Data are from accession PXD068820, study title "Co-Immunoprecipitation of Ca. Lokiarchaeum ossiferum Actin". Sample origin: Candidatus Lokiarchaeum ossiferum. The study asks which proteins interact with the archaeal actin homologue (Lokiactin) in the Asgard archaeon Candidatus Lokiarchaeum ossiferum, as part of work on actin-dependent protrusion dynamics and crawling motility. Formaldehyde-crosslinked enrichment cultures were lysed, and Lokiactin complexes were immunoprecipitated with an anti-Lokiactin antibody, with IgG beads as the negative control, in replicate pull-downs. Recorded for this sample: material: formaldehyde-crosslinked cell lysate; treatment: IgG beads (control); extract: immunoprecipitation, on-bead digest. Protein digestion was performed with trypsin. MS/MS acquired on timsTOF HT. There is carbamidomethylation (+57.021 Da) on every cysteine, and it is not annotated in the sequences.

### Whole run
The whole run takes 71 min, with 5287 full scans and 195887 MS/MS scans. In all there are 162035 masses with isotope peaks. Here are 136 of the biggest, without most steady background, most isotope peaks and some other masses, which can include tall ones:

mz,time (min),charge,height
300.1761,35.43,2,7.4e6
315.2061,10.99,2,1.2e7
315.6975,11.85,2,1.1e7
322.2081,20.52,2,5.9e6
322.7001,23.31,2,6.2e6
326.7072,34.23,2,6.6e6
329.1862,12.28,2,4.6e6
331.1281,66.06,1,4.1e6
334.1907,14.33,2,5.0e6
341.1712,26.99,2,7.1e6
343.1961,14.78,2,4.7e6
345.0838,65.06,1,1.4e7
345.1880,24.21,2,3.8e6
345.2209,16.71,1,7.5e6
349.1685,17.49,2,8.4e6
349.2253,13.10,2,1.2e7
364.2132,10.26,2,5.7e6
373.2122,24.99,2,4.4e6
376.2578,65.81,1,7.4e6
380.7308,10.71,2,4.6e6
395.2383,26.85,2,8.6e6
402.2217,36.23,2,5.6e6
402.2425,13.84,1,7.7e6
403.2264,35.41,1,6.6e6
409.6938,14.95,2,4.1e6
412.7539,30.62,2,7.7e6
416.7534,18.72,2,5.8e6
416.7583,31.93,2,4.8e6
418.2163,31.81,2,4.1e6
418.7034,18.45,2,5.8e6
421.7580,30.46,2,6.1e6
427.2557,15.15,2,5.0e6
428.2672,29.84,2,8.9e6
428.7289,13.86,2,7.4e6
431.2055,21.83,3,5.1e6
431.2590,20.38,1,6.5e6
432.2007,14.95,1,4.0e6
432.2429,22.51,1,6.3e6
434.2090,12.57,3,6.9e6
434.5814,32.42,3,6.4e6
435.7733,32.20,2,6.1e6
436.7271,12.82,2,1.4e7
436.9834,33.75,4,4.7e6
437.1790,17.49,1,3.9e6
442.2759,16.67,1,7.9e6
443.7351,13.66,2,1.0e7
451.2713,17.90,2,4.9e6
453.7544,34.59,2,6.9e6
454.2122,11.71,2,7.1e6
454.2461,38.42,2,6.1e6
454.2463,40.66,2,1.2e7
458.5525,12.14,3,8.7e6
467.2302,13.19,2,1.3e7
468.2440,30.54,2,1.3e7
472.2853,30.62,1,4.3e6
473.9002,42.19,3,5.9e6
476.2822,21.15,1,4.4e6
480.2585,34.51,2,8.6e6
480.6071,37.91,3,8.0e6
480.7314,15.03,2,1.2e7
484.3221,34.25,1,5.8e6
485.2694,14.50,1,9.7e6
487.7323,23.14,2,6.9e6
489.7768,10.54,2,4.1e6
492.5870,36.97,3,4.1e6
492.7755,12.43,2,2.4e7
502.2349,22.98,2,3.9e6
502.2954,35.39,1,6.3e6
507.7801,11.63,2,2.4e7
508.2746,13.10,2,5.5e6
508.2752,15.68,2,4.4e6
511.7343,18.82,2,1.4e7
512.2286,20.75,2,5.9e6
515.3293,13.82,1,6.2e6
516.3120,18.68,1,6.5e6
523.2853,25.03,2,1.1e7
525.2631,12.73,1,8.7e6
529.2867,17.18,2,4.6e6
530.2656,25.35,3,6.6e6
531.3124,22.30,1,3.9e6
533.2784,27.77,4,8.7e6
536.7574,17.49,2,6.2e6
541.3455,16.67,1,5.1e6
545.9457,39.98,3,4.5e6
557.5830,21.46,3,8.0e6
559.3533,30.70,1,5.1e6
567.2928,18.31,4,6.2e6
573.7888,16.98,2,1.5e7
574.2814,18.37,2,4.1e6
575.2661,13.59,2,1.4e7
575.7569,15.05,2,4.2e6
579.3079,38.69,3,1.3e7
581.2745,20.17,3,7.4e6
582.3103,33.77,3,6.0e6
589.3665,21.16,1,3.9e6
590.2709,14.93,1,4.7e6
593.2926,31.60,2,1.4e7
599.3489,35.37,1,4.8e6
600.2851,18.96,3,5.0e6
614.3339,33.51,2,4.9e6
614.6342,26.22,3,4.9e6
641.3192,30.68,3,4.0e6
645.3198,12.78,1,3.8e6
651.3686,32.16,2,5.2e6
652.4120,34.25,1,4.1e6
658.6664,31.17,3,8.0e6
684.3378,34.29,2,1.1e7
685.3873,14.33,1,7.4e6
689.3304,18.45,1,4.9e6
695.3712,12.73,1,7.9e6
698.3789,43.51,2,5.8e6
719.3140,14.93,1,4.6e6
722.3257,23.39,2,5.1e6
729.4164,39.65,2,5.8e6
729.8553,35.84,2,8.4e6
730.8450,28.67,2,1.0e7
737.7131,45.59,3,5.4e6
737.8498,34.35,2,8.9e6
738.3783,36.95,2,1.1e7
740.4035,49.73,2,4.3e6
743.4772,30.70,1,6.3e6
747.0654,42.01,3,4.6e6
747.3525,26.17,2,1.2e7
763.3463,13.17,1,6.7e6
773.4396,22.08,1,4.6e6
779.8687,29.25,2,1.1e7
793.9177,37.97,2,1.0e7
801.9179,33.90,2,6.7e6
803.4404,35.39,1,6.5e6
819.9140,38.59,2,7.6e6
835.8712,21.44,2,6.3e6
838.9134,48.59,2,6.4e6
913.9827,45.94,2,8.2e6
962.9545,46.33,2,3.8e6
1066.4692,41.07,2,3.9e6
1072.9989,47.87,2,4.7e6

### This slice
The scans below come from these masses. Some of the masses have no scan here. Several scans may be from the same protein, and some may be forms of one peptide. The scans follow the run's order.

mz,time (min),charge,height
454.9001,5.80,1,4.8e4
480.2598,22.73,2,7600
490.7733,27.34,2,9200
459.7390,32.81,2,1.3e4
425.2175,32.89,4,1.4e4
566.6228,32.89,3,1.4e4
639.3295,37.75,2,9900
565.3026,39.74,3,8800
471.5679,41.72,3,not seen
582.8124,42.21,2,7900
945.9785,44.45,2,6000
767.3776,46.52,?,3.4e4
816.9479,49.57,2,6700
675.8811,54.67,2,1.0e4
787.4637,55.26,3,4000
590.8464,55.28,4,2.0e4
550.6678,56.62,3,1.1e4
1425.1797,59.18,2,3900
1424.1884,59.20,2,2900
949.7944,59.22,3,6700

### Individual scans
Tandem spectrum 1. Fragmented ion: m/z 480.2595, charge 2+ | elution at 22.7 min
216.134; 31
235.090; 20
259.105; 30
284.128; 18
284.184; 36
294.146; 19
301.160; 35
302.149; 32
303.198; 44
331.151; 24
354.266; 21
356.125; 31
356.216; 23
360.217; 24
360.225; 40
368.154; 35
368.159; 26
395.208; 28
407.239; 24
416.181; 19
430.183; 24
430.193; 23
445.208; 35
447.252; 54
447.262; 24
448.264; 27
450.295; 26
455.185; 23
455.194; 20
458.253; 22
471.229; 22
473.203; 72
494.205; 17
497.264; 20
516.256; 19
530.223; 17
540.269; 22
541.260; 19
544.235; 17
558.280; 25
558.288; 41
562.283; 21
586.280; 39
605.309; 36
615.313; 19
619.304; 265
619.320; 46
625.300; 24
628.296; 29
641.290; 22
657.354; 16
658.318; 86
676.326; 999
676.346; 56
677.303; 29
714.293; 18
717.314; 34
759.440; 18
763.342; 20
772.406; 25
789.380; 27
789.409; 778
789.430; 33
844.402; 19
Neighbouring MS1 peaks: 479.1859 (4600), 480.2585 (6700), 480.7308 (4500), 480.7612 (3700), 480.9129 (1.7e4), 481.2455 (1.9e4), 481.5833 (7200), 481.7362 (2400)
Putative peptide: AVLGGDSGVGK (99%)
Matched peaks: 303.198 is y3, 360.225 is y4, 395.208 is y9²⁺, 447.252 is y5, 562.283 is y6, 619.304 is y7, 658.318 is y8-H2O, 676.326 is y8, 789.409 is y9

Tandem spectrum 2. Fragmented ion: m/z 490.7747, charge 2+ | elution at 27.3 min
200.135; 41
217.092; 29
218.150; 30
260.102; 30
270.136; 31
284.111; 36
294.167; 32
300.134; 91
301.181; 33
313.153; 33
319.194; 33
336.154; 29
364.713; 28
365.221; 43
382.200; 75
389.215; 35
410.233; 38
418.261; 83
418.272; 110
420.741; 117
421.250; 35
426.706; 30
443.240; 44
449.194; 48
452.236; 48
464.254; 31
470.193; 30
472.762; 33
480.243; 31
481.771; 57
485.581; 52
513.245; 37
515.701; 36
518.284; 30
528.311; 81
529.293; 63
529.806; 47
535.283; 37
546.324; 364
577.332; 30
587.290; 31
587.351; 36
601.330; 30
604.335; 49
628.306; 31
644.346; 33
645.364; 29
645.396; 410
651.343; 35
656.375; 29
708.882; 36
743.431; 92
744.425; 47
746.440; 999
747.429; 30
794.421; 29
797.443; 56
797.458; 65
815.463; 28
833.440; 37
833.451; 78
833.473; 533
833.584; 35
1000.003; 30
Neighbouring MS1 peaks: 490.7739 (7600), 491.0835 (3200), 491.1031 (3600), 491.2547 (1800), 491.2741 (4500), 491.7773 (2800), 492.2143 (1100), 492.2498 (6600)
Putative peptide: FSTVQVTAK (99%)
Matched peaks: 218.150 is y2, 319.194 is y3, 336.154 is b3, 364.713 is y7-H2O²⁺, 418.261 is y4, 481.771 is precursor-H2O²⁺, 528.311 is y5-H2O, 529.293 is y5-NH3, 546.324 is y5, 644.346 is b6-H2O, 645.396 is y6, 746.440 is y7, 815.463 is y8-H2O, 833.473 is y8

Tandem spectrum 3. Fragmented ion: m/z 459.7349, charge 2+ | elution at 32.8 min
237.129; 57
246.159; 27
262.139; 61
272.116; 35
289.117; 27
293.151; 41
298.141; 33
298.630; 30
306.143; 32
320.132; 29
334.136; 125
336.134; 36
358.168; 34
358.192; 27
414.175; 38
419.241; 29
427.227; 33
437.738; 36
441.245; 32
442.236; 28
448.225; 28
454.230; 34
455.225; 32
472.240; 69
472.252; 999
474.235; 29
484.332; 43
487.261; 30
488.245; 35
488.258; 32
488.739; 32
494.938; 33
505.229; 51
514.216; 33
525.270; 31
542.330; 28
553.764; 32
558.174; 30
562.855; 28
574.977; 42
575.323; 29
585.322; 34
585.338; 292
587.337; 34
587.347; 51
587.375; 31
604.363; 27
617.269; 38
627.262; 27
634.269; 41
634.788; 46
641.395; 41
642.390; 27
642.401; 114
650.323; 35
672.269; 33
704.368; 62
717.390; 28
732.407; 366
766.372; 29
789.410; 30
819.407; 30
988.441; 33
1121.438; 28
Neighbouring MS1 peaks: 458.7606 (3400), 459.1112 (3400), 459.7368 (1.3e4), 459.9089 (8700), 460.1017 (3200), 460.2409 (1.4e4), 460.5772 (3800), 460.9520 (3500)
Putative peptide: DAFIPEAR (95%)
Matched peaks: 246.159 is y2, 298.141 is internal PEA, 306.143 is a3, 334.136 is b3, 358.168 is y3-NH3, 358.192 is y6-NH3²⁺, 455.225 is y4-NH3, 472.252 is y4, 487.261 is internal FIPE, 585.338 is y5, 732.407 is y6

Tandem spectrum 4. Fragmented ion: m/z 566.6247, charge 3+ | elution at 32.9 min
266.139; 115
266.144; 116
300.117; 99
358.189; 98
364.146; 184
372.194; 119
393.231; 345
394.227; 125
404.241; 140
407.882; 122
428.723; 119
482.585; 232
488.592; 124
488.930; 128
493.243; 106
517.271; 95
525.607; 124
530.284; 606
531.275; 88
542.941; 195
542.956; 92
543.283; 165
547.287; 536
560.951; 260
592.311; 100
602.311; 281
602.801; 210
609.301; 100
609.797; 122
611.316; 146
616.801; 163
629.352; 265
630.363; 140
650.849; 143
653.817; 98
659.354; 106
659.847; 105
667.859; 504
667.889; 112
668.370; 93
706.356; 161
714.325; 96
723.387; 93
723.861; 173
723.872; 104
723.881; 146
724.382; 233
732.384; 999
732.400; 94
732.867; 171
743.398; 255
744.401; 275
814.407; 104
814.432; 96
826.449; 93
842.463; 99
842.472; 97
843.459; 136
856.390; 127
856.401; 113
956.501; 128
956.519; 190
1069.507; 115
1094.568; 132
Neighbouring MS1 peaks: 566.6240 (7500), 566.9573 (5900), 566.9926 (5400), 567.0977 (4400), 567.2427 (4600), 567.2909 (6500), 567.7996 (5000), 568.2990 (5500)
Putative peptide: AYELQHNVNVHFAR (99%)
Matched peaks: 364.146 is b3, 393.231 is y3, 488.592 is y12³⁺, 488.930 is y12³⁺ 13C, 530.284 is y4, 542.941 is y13³⁺, 547.287 is y9²⁺, 560.951 is precursor-NH3³⁺, 602.801 is y10-NH3²⁺, 611.316 is y10²⁺, 629.352 is y5, 659.354 is y11-NH3²⁺, 667.859 is y11²⁺, 723.861 is y12-NH3²⁺, 732.384 is y12²⁺, 743.398 is y6, 842.463 is y7, 856.390 is b7, 956.501 is y8, 1069.507 is b9

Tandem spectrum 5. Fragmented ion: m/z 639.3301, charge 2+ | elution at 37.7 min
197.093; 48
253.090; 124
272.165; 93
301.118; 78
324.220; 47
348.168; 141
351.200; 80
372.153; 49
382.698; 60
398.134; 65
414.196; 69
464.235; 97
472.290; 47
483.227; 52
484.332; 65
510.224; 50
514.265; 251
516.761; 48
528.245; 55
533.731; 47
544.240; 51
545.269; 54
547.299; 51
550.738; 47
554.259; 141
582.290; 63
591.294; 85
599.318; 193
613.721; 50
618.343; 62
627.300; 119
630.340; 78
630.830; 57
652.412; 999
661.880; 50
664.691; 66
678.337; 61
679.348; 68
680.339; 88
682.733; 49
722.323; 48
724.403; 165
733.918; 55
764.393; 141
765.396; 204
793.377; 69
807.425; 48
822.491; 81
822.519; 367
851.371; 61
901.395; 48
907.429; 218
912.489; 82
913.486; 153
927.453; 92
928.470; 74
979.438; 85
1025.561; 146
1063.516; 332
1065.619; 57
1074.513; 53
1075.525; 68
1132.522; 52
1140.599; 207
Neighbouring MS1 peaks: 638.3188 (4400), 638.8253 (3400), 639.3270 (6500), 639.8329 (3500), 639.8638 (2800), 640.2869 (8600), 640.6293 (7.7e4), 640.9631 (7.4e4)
Putative peptide: HDISTPIYFGK (99%)
Matched peaks: 253.090 is b2, 348.168 is b3-H2O, 351.200 is y3, 382.698 is b7²⁺, 464.235 is b8²⁺, 514.265 is y4, 554.259 is b5, 724.403 is y6, 764.393 is b7, 807.425 is y7-H2O, 912.489 is y8, 927.453 is b8, 1025.561 is y9, 1074.513 is b9, 1075.525 is b9 13C, 1140.599 is y10

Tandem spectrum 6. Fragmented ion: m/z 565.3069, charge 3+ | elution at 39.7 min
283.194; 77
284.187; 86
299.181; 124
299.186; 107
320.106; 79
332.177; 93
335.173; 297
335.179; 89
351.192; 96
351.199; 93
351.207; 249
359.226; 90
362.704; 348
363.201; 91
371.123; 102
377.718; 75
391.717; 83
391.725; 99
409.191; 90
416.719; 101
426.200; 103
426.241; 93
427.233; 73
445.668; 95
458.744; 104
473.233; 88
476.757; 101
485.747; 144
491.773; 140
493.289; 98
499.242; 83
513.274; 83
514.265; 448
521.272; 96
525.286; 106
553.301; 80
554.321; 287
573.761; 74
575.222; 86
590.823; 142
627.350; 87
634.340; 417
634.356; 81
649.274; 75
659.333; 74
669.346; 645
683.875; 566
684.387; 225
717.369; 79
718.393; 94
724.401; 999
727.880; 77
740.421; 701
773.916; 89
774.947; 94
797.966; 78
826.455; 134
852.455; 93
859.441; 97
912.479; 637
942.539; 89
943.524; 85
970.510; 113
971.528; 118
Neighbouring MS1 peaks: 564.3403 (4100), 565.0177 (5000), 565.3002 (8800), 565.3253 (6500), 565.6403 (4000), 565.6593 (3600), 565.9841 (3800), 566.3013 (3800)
Compared with scan 5, the neutral mass is about 416.25 Da heavier. Recurring here: scan 5's y3, y4, y6 and y8. Shifted by that mass, divided by the ion's charge: that scan's b2 to 669.346 (b5 here), b5 to 970.510 (b8 here), b7²⁺ to 590.823 (b10²⁺ here).
Putative peptide: FIRHDISTPIYFGK (99%)
Matched peaks: 335.179 is b5²⁺, 351.199 is y3, 362.704 is y6²⁺, 391.717 is b6²⁺, 409.191 is internal RHD, 476.757 is b8-H2O²⁺, 514.265 is y4, 521.272 is internal PIYF, 525.286 is b9-H2O²⁺, 554.321 is b4, 590.823 is b10²⁺, 627.350 is y5, 669.346 is b5, 717.369 is y12²⁺, 724.401 is y6, 773.916 is y13²⁺, 912.479 is y8, 970.510 is b8

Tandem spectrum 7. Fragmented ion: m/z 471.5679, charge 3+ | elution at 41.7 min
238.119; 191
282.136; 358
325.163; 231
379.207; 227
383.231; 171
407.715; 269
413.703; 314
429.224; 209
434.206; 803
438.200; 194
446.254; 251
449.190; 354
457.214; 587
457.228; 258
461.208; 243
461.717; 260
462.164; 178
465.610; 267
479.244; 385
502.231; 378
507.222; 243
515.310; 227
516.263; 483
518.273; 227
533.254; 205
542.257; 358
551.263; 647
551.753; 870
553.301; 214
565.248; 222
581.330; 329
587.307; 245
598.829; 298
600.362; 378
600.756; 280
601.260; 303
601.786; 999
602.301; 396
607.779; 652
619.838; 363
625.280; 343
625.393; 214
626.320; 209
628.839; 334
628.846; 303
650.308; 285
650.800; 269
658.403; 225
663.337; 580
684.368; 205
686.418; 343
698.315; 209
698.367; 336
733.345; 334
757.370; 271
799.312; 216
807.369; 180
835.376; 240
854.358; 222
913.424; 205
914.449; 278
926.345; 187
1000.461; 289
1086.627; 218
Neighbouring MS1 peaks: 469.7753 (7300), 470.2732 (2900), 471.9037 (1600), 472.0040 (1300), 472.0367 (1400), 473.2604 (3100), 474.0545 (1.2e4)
Putative peptide: IPTTSSYFHFGR (99%)
Matched peaks: 379.207 is y3, 413.703 is y6²⁺, 457.214 is y7²⁺, 516.263 is y4, 542.257 is y9-H2O²⁺, 551.263 is y9²⁺, 587.307 is b6, 601.786 is y10²⁺, 650.308 is y11²⁺, 663.337 is y5, 913.424 is y7, 1000.461 is y8

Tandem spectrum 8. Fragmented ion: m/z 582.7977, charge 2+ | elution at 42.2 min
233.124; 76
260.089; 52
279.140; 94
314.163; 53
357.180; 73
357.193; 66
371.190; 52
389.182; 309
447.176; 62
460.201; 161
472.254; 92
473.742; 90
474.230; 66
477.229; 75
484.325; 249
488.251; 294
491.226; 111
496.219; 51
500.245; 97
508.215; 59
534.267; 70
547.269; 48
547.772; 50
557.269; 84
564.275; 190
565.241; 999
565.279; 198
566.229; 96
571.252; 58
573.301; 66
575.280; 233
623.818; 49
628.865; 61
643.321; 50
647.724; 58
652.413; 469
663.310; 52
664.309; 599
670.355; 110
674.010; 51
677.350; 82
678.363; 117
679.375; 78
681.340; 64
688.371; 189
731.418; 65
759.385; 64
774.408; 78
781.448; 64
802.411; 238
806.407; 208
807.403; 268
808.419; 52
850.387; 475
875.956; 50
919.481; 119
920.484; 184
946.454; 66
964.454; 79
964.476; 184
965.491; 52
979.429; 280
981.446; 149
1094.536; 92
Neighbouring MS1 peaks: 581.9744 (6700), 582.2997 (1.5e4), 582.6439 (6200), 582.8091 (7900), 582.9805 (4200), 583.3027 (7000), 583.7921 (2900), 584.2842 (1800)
Putative peptide: GWLELSSGGTR via the M+2 peak (70%)
Matched peaks: 357.193 is b3, 564.275 is y6, 565.279 is y6 13C, 677.350 is y7, 806.407 is y8, 807.403 is y8 13C, 919.481 is y9, 920.484 is y9 13C

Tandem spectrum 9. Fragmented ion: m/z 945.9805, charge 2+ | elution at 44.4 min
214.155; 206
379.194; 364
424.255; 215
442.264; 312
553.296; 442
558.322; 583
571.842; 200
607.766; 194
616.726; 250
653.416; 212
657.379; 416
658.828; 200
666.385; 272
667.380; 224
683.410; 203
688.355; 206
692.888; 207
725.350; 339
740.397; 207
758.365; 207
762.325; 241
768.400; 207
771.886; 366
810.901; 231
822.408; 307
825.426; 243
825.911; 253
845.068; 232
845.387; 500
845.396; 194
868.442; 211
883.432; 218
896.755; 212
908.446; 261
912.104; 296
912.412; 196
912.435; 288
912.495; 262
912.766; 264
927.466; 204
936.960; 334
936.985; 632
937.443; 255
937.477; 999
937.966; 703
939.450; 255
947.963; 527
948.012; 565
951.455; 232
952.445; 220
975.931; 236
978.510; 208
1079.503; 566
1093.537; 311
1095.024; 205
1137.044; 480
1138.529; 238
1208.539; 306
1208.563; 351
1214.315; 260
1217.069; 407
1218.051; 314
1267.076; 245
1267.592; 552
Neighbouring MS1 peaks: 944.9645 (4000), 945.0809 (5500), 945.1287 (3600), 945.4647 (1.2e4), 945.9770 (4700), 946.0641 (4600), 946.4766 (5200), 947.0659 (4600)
Putative peptide: QIVTQIEQENLSEMTK (90%)
Matched peaks: 214.155 is a2, 379.194 is y3, 424.255 is b4-H2O, 442.264 is b4, 553.296 is b5-NH3, 666.385 is b6-NH3, 683.410 is b6, 725.350 is y12²⁺, 822.408 is y7, 936.960 is precursor-H2O²⁺, 937.477 is precursor-NH3²⁺, 951.455 is y8, 1079.503 is y9, 1208.539 is y10

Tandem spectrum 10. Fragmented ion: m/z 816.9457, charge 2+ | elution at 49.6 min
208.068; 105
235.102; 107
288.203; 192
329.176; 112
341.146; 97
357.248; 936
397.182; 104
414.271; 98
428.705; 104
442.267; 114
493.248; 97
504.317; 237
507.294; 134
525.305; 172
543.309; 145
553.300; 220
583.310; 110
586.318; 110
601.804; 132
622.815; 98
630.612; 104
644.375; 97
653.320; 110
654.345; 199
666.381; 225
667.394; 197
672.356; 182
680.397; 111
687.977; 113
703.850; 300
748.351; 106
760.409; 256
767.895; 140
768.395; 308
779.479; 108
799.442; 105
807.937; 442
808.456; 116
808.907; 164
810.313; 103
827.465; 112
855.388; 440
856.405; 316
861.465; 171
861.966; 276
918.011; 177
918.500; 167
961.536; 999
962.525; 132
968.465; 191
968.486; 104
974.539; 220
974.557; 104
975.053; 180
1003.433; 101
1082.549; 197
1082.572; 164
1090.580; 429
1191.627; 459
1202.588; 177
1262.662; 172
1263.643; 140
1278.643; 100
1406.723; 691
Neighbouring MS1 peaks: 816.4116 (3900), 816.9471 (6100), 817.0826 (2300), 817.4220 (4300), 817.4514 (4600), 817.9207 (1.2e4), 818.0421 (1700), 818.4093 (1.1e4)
Putative peptide: IIGSATEGGTELFPIK (99%)
Matched peaks: 357.248 is y3, 414.271 is a5, 442.267 is b5, 504.317 is y4, 525.305 is b6-H2O, 543.309 is b6, 654.345 is b7-H2O, 672.356 is b7, 760.409 is y15²⁺, 768.395 is b9-H2O, 807.937 is precursor-H2O²⁺, 961.536 is y9, 1090.580 is y10, 1191.627 is y11, 1262.662 is y12, 1406.723 is y14

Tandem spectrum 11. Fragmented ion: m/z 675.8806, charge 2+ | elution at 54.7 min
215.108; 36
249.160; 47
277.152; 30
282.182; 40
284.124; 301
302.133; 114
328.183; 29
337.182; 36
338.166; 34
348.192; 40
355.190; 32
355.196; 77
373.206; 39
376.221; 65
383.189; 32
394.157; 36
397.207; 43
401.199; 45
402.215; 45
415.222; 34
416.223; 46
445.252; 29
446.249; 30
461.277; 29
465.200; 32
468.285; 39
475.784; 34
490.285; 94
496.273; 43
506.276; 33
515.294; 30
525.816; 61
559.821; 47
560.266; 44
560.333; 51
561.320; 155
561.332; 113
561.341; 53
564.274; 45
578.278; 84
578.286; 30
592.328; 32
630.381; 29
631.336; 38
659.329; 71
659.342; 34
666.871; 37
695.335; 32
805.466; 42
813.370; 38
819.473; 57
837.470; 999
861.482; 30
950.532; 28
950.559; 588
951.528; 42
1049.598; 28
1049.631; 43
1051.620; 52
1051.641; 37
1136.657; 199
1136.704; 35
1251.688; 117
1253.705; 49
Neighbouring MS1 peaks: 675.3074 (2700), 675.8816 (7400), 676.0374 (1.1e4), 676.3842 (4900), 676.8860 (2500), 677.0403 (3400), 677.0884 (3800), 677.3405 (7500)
Putative peptide: VDSVLYLAETIK (99%)
Matched peaks: 249.160 is internal LY-CO, 277.152 is internal LY, 284.124 is b3-H2O, 302.133 is b3, 348.192 is internal YLA, 373.206 is a4, 376.221 is internal VLY, 383.189 is b4-H2O, 401.199 is b4, 415.222 is internal DSVL, 461.277 is internal LYLA, 475.784 is y8²⁺, 490.285 is y4, 496.273 is b5-H2O, 559.821 is y10-H2O²⁺, 561.320 is y5, 659.342 is b6-H2O, 666.871 is precursor-H2O²⁺, 819.473 is y7-H2O, 837.470 is y7, 861.482 is b8, 950.559 is y8, 1049.631 is y9, 1136.657 is y10, 1251.688 is y11

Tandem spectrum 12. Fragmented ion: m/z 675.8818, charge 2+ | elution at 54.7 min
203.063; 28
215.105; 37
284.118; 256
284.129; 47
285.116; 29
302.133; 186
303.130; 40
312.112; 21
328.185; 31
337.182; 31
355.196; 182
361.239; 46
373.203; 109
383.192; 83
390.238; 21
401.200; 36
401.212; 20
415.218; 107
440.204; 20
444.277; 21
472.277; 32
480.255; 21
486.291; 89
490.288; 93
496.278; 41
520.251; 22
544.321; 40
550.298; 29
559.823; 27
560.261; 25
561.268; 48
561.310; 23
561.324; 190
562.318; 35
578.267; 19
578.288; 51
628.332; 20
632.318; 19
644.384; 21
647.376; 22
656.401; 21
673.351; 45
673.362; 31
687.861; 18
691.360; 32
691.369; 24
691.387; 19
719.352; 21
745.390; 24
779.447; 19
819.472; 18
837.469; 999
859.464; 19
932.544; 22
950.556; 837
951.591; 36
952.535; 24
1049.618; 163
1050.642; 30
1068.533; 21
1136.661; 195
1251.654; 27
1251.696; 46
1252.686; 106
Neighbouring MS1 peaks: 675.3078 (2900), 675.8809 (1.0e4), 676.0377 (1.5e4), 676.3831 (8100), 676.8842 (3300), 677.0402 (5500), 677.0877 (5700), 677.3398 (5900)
The same precursor as scan 11 and at about the same time. Recurring here: scan 11's b4, y4, y5, y7, y8, y9, y10 and y11.
Putative peptide: VDSVLYLAETIK (99%)
Matched peaks: 215.105 is b2, 284.129 is b3-H2O, 302.133 is b3, 361.239 is y3, 383.192 is b4-H2O, 390.238 is internal LYL, 401.200 is b4, 415.218 is internal DSVL, 472.277 is y4-H2O, 490.288 is y4, 496.278 is b5-H2O, 559.823 is y10-H2O²⁺, 561.324 is y5, 656.401 is y6-H2O, 819.472 is y7-H2O, 837.469 is y7, 932.544 is y8-H2O, 950.556 is y8, 1049.618 is y9, 1136.661 is y10, 1251.696 is y11

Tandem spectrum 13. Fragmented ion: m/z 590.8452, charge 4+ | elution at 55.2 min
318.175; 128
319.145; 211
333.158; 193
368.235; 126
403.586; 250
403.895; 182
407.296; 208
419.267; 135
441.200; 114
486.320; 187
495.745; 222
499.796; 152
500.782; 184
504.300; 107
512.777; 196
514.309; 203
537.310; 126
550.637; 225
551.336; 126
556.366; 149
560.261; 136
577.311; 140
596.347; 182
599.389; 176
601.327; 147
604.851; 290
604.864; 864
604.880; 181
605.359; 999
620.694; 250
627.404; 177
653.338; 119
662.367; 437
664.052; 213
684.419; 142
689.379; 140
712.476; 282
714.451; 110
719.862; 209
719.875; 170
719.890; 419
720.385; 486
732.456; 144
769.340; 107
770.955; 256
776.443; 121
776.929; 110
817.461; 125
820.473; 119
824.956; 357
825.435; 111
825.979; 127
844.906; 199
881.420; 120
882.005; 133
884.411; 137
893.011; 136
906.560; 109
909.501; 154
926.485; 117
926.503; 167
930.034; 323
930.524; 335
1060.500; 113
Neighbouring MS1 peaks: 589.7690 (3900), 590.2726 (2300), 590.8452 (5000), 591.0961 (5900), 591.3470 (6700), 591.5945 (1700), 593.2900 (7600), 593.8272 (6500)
Putative peptide: IIFKPLPIDDPILRQPDLTR (90%)
Matched peaks: 441.200 is internal PIDD, 499.796 is y8²⁺, 596.347 is y10-NH3²⁺, 599.389 is b5, 601.327 is y5, 604.864 is y10²⁺, 662.367 is y11²⁺, 712.476 is b6, 719.890 is y12²⁺, 720.385 is y12²⁺ 13C, 776.443 is y13²⁺, 824.956 is y14²⁺, 930.034 is y16²⁺

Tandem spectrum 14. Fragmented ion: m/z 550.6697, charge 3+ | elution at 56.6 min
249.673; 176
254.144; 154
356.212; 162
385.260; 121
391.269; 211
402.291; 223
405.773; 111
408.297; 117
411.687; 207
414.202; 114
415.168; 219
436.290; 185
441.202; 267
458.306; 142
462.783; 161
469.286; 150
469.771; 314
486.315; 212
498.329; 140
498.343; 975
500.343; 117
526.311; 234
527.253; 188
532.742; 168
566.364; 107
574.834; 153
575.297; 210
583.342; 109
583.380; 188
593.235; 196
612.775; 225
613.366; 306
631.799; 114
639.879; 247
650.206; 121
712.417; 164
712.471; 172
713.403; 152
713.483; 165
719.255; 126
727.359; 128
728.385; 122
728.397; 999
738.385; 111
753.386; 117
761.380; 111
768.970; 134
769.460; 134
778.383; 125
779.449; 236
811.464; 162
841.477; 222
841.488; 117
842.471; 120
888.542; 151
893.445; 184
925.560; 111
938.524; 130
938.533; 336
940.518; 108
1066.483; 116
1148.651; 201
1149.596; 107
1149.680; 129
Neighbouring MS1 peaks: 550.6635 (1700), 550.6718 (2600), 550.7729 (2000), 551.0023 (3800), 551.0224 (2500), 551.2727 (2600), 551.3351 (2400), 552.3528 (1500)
Putative peptide: IIFKPLPIDDPILR (99%)
Matched peaks: 249.673 is y4²⁺, 436.290 is internal KPLP, 469.771 is y8²⁺, 498.343 is y4, 526.311 is y9²⁺, 574.834 is y10²⁺, 613.366 is y5, 712.417 is y12²⁺, 712.471 is b6, 728.397 is y6, 768.970 is y13²⁺, 841.477 is y7, 938.533 is y8, 1148.651 is y10

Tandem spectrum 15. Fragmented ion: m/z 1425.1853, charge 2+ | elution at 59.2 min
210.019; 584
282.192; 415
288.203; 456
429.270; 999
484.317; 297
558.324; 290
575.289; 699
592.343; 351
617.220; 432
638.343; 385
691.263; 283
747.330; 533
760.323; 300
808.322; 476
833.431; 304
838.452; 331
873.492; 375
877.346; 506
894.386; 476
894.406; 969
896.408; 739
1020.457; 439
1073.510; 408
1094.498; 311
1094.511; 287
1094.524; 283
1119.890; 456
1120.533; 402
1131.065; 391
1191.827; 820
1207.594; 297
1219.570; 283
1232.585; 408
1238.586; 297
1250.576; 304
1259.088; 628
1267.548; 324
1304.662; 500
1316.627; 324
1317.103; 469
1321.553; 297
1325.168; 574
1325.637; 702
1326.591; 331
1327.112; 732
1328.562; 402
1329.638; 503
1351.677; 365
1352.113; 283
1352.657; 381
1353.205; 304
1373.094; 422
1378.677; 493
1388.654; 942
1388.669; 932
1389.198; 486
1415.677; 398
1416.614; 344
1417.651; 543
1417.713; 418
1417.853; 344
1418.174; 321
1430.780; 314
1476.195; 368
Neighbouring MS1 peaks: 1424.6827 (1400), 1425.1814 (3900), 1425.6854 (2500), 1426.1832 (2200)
Putative peptide: VVPNFIN[Deamidated]QCLNDEPITVFGDGNQTR via the M+1 peak (40%); or VVPN[Deamidated]FINQCLNDEPITVFGDGNQTR via the M+1 peak (35%); or VVPNFINQ[Deamidated]CLNDEPITVFGDGNQTR via the M+1 peak (5%)
Matched peaks (best match): 575.289 is y5, 747.330 is y7, 894.406 is y8, 1073.510 is b9, 1094.524 is y10, 1207.594 is y11, 1304.662 is y12, 1317.103 is y23-NH3²⁺, 1415.677 is b12

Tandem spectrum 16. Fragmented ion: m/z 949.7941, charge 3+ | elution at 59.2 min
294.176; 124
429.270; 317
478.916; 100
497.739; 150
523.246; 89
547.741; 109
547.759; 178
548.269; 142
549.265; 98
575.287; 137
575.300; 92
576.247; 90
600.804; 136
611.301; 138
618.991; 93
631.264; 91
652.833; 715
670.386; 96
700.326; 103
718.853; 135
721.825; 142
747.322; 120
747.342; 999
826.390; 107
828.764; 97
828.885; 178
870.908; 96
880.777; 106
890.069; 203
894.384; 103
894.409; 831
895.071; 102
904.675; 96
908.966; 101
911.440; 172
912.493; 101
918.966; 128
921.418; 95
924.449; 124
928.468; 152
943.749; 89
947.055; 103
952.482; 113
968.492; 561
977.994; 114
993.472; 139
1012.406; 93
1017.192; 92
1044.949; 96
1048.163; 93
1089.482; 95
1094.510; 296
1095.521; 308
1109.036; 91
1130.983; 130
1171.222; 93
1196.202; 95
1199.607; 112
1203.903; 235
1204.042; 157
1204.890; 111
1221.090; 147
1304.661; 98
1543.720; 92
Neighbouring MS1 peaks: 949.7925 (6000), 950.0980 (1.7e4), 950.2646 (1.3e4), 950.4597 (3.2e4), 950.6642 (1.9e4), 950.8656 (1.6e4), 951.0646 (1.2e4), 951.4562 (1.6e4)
Putative peptide: VVPNFINQCLNDEPITVFGDGNQTR (90%)
Matched peaks: 547.759 is y10²⁺, 575.287 is y5, 652.833 is y12²⁺, 670.386 is b6, 747.342 is y7, 894.409 is y8, 912.493 is b8, 993.472 is y9, 1089.482 is y19²⁺, 1094.510 is y10, 1095.521 is y10 13C, 1304.661 is y12, 1543.720 is b13

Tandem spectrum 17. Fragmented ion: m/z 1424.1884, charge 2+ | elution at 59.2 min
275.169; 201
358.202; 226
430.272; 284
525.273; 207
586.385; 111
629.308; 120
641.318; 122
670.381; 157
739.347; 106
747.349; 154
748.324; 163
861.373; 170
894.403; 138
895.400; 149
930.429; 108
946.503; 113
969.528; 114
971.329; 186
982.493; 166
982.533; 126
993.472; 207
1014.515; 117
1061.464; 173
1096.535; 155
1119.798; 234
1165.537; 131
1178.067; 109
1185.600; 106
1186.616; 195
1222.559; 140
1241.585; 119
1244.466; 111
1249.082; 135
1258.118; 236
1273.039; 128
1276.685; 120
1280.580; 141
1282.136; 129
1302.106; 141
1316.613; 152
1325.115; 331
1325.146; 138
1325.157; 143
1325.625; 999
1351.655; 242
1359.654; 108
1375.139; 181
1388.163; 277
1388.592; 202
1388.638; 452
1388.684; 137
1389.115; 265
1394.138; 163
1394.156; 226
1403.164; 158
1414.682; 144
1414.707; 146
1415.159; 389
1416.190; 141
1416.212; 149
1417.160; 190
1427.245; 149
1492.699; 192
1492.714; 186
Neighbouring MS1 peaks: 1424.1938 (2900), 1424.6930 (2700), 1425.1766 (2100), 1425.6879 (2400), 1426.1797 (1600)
Same neutral mass as scan 16, in a different charge state and at about the same time. Shared peaks include that scan's b6, y7, y8 and y9.
Putative peptide: VVPNFINQCLNDEPITVFGDGNQTR (90%)
Matched peaks: 670.381 is b6, 747.349 is y7, 894.403 is y8, 895.400 is y8 13C, 993.472 is y9, 1185.600 is b10, 1316.613 is y23-NH3²⁺, 1325.115 is y23²⁺, 1325.625 is y23²⁺ 13C, 1414.682 is b12, 1415.159 is precursor-H2O²⁺

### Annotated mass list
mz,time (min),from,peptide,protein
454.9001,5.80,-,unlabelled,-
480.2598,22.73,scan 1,AVLGGDSGVGK,GTP-binding protein (A0ABY6HRY1)
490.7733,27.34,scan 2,FSTVQVTAK,aspS
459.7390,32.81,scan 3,DAFIPEAR,GDP-L-fucose synthase (A0ABY6HWA6)
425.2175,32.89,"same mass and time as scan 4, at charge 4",AYELQHNVNVHFAR,GDP-L-fucose synthase (A0ABY6HWA6)
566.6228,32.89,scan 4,AYELQHNVNVHFAR,GDP-L-fucose synthase (A0ABY6HWA6)
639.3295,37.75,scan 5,HDISTPIYFGK,GDP-L-fucose synthase (A0ABY6HWA6)
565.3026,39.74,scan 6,FIRHDISTPIYFGK,GDP-L-fucose synthase (A0ABY6HWA6)
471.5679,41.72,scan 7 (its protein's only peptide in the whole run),IPTTSSYFHFGR,FHA domain-containing protein (A0ABY6HNN0) (rests on one peptide)
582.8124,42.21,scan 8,GWLELSSGGTR via the M+2 peak (uncertain),"aspS, if the peptide is right"
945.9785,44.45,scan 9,QIVTQIEQENLSEMTK,GTP-binding protein (A0ABY6HRY1)
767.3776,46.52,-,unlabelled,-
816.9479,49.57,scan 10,IIGSATEGGTELFPIK,aspS
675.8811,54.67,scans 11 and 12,VDSVLYLAETIK,GDP-L-fucose synthase (A0ABY6HWA6)
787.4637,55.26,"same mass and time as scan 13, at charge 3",IIFKPLPIDDPILRQPDLTR,GDP-L-fucose synthase (A0ABY6HWA6)
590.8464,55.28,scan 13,IIFKPLPIDDPILRQPDLTR,GDP-L-fucose synthase (A0ABY6HWA6)
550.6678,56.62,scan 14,IIFKPLPIDDPILR,GDP-L-fucose synthase (A0ABY6HWA6)
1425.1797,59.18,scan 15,VVPNFIN[Deamidated]QCLNDEPITVFGDGNQTR via the M+1 peak (only a guess),"GDP-L-fucose synthase (A0ABY6HWA6), if the peptide is right"
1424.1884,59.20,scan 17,VVPNFINQCLNDEPITVFGDGNQTR,GDP-L-fucose synthase (A0ABY6HWA6)
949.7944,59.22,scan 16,VVPNFINQCLNDEPITVFGDGNQTR,GDP-L-fucose synthase (A0ABY6HWA6)

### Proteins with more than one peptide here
- Scans 1 and 9: 2 peptides of GTP-binding protein (NEF87_002556, A0ABY6HRY1). These scans cover residues 35-50 and 164-174 of its 343 residues.
- Scans 2 and 10: 2 peptides of Aspartate--tRNA(Asp/Asn) ligase (aspS, A0ABY6HXL3). These scans cover residues 54-62 and 175-190 of its 445 residues. Scan 8 may belong here too.
- Scans 3, 4, 5, 6, 11, 12, 13, 14, 16 and 17: 8 peptides of GDP-L-fucose synthase (NEF87_003990, A0ABY6HWA6). These scans cover residues 76-89, 197-210, 228-252, 267-274, 285-296 and 305-324 of its 353 residues. Scan 15 may belong here too.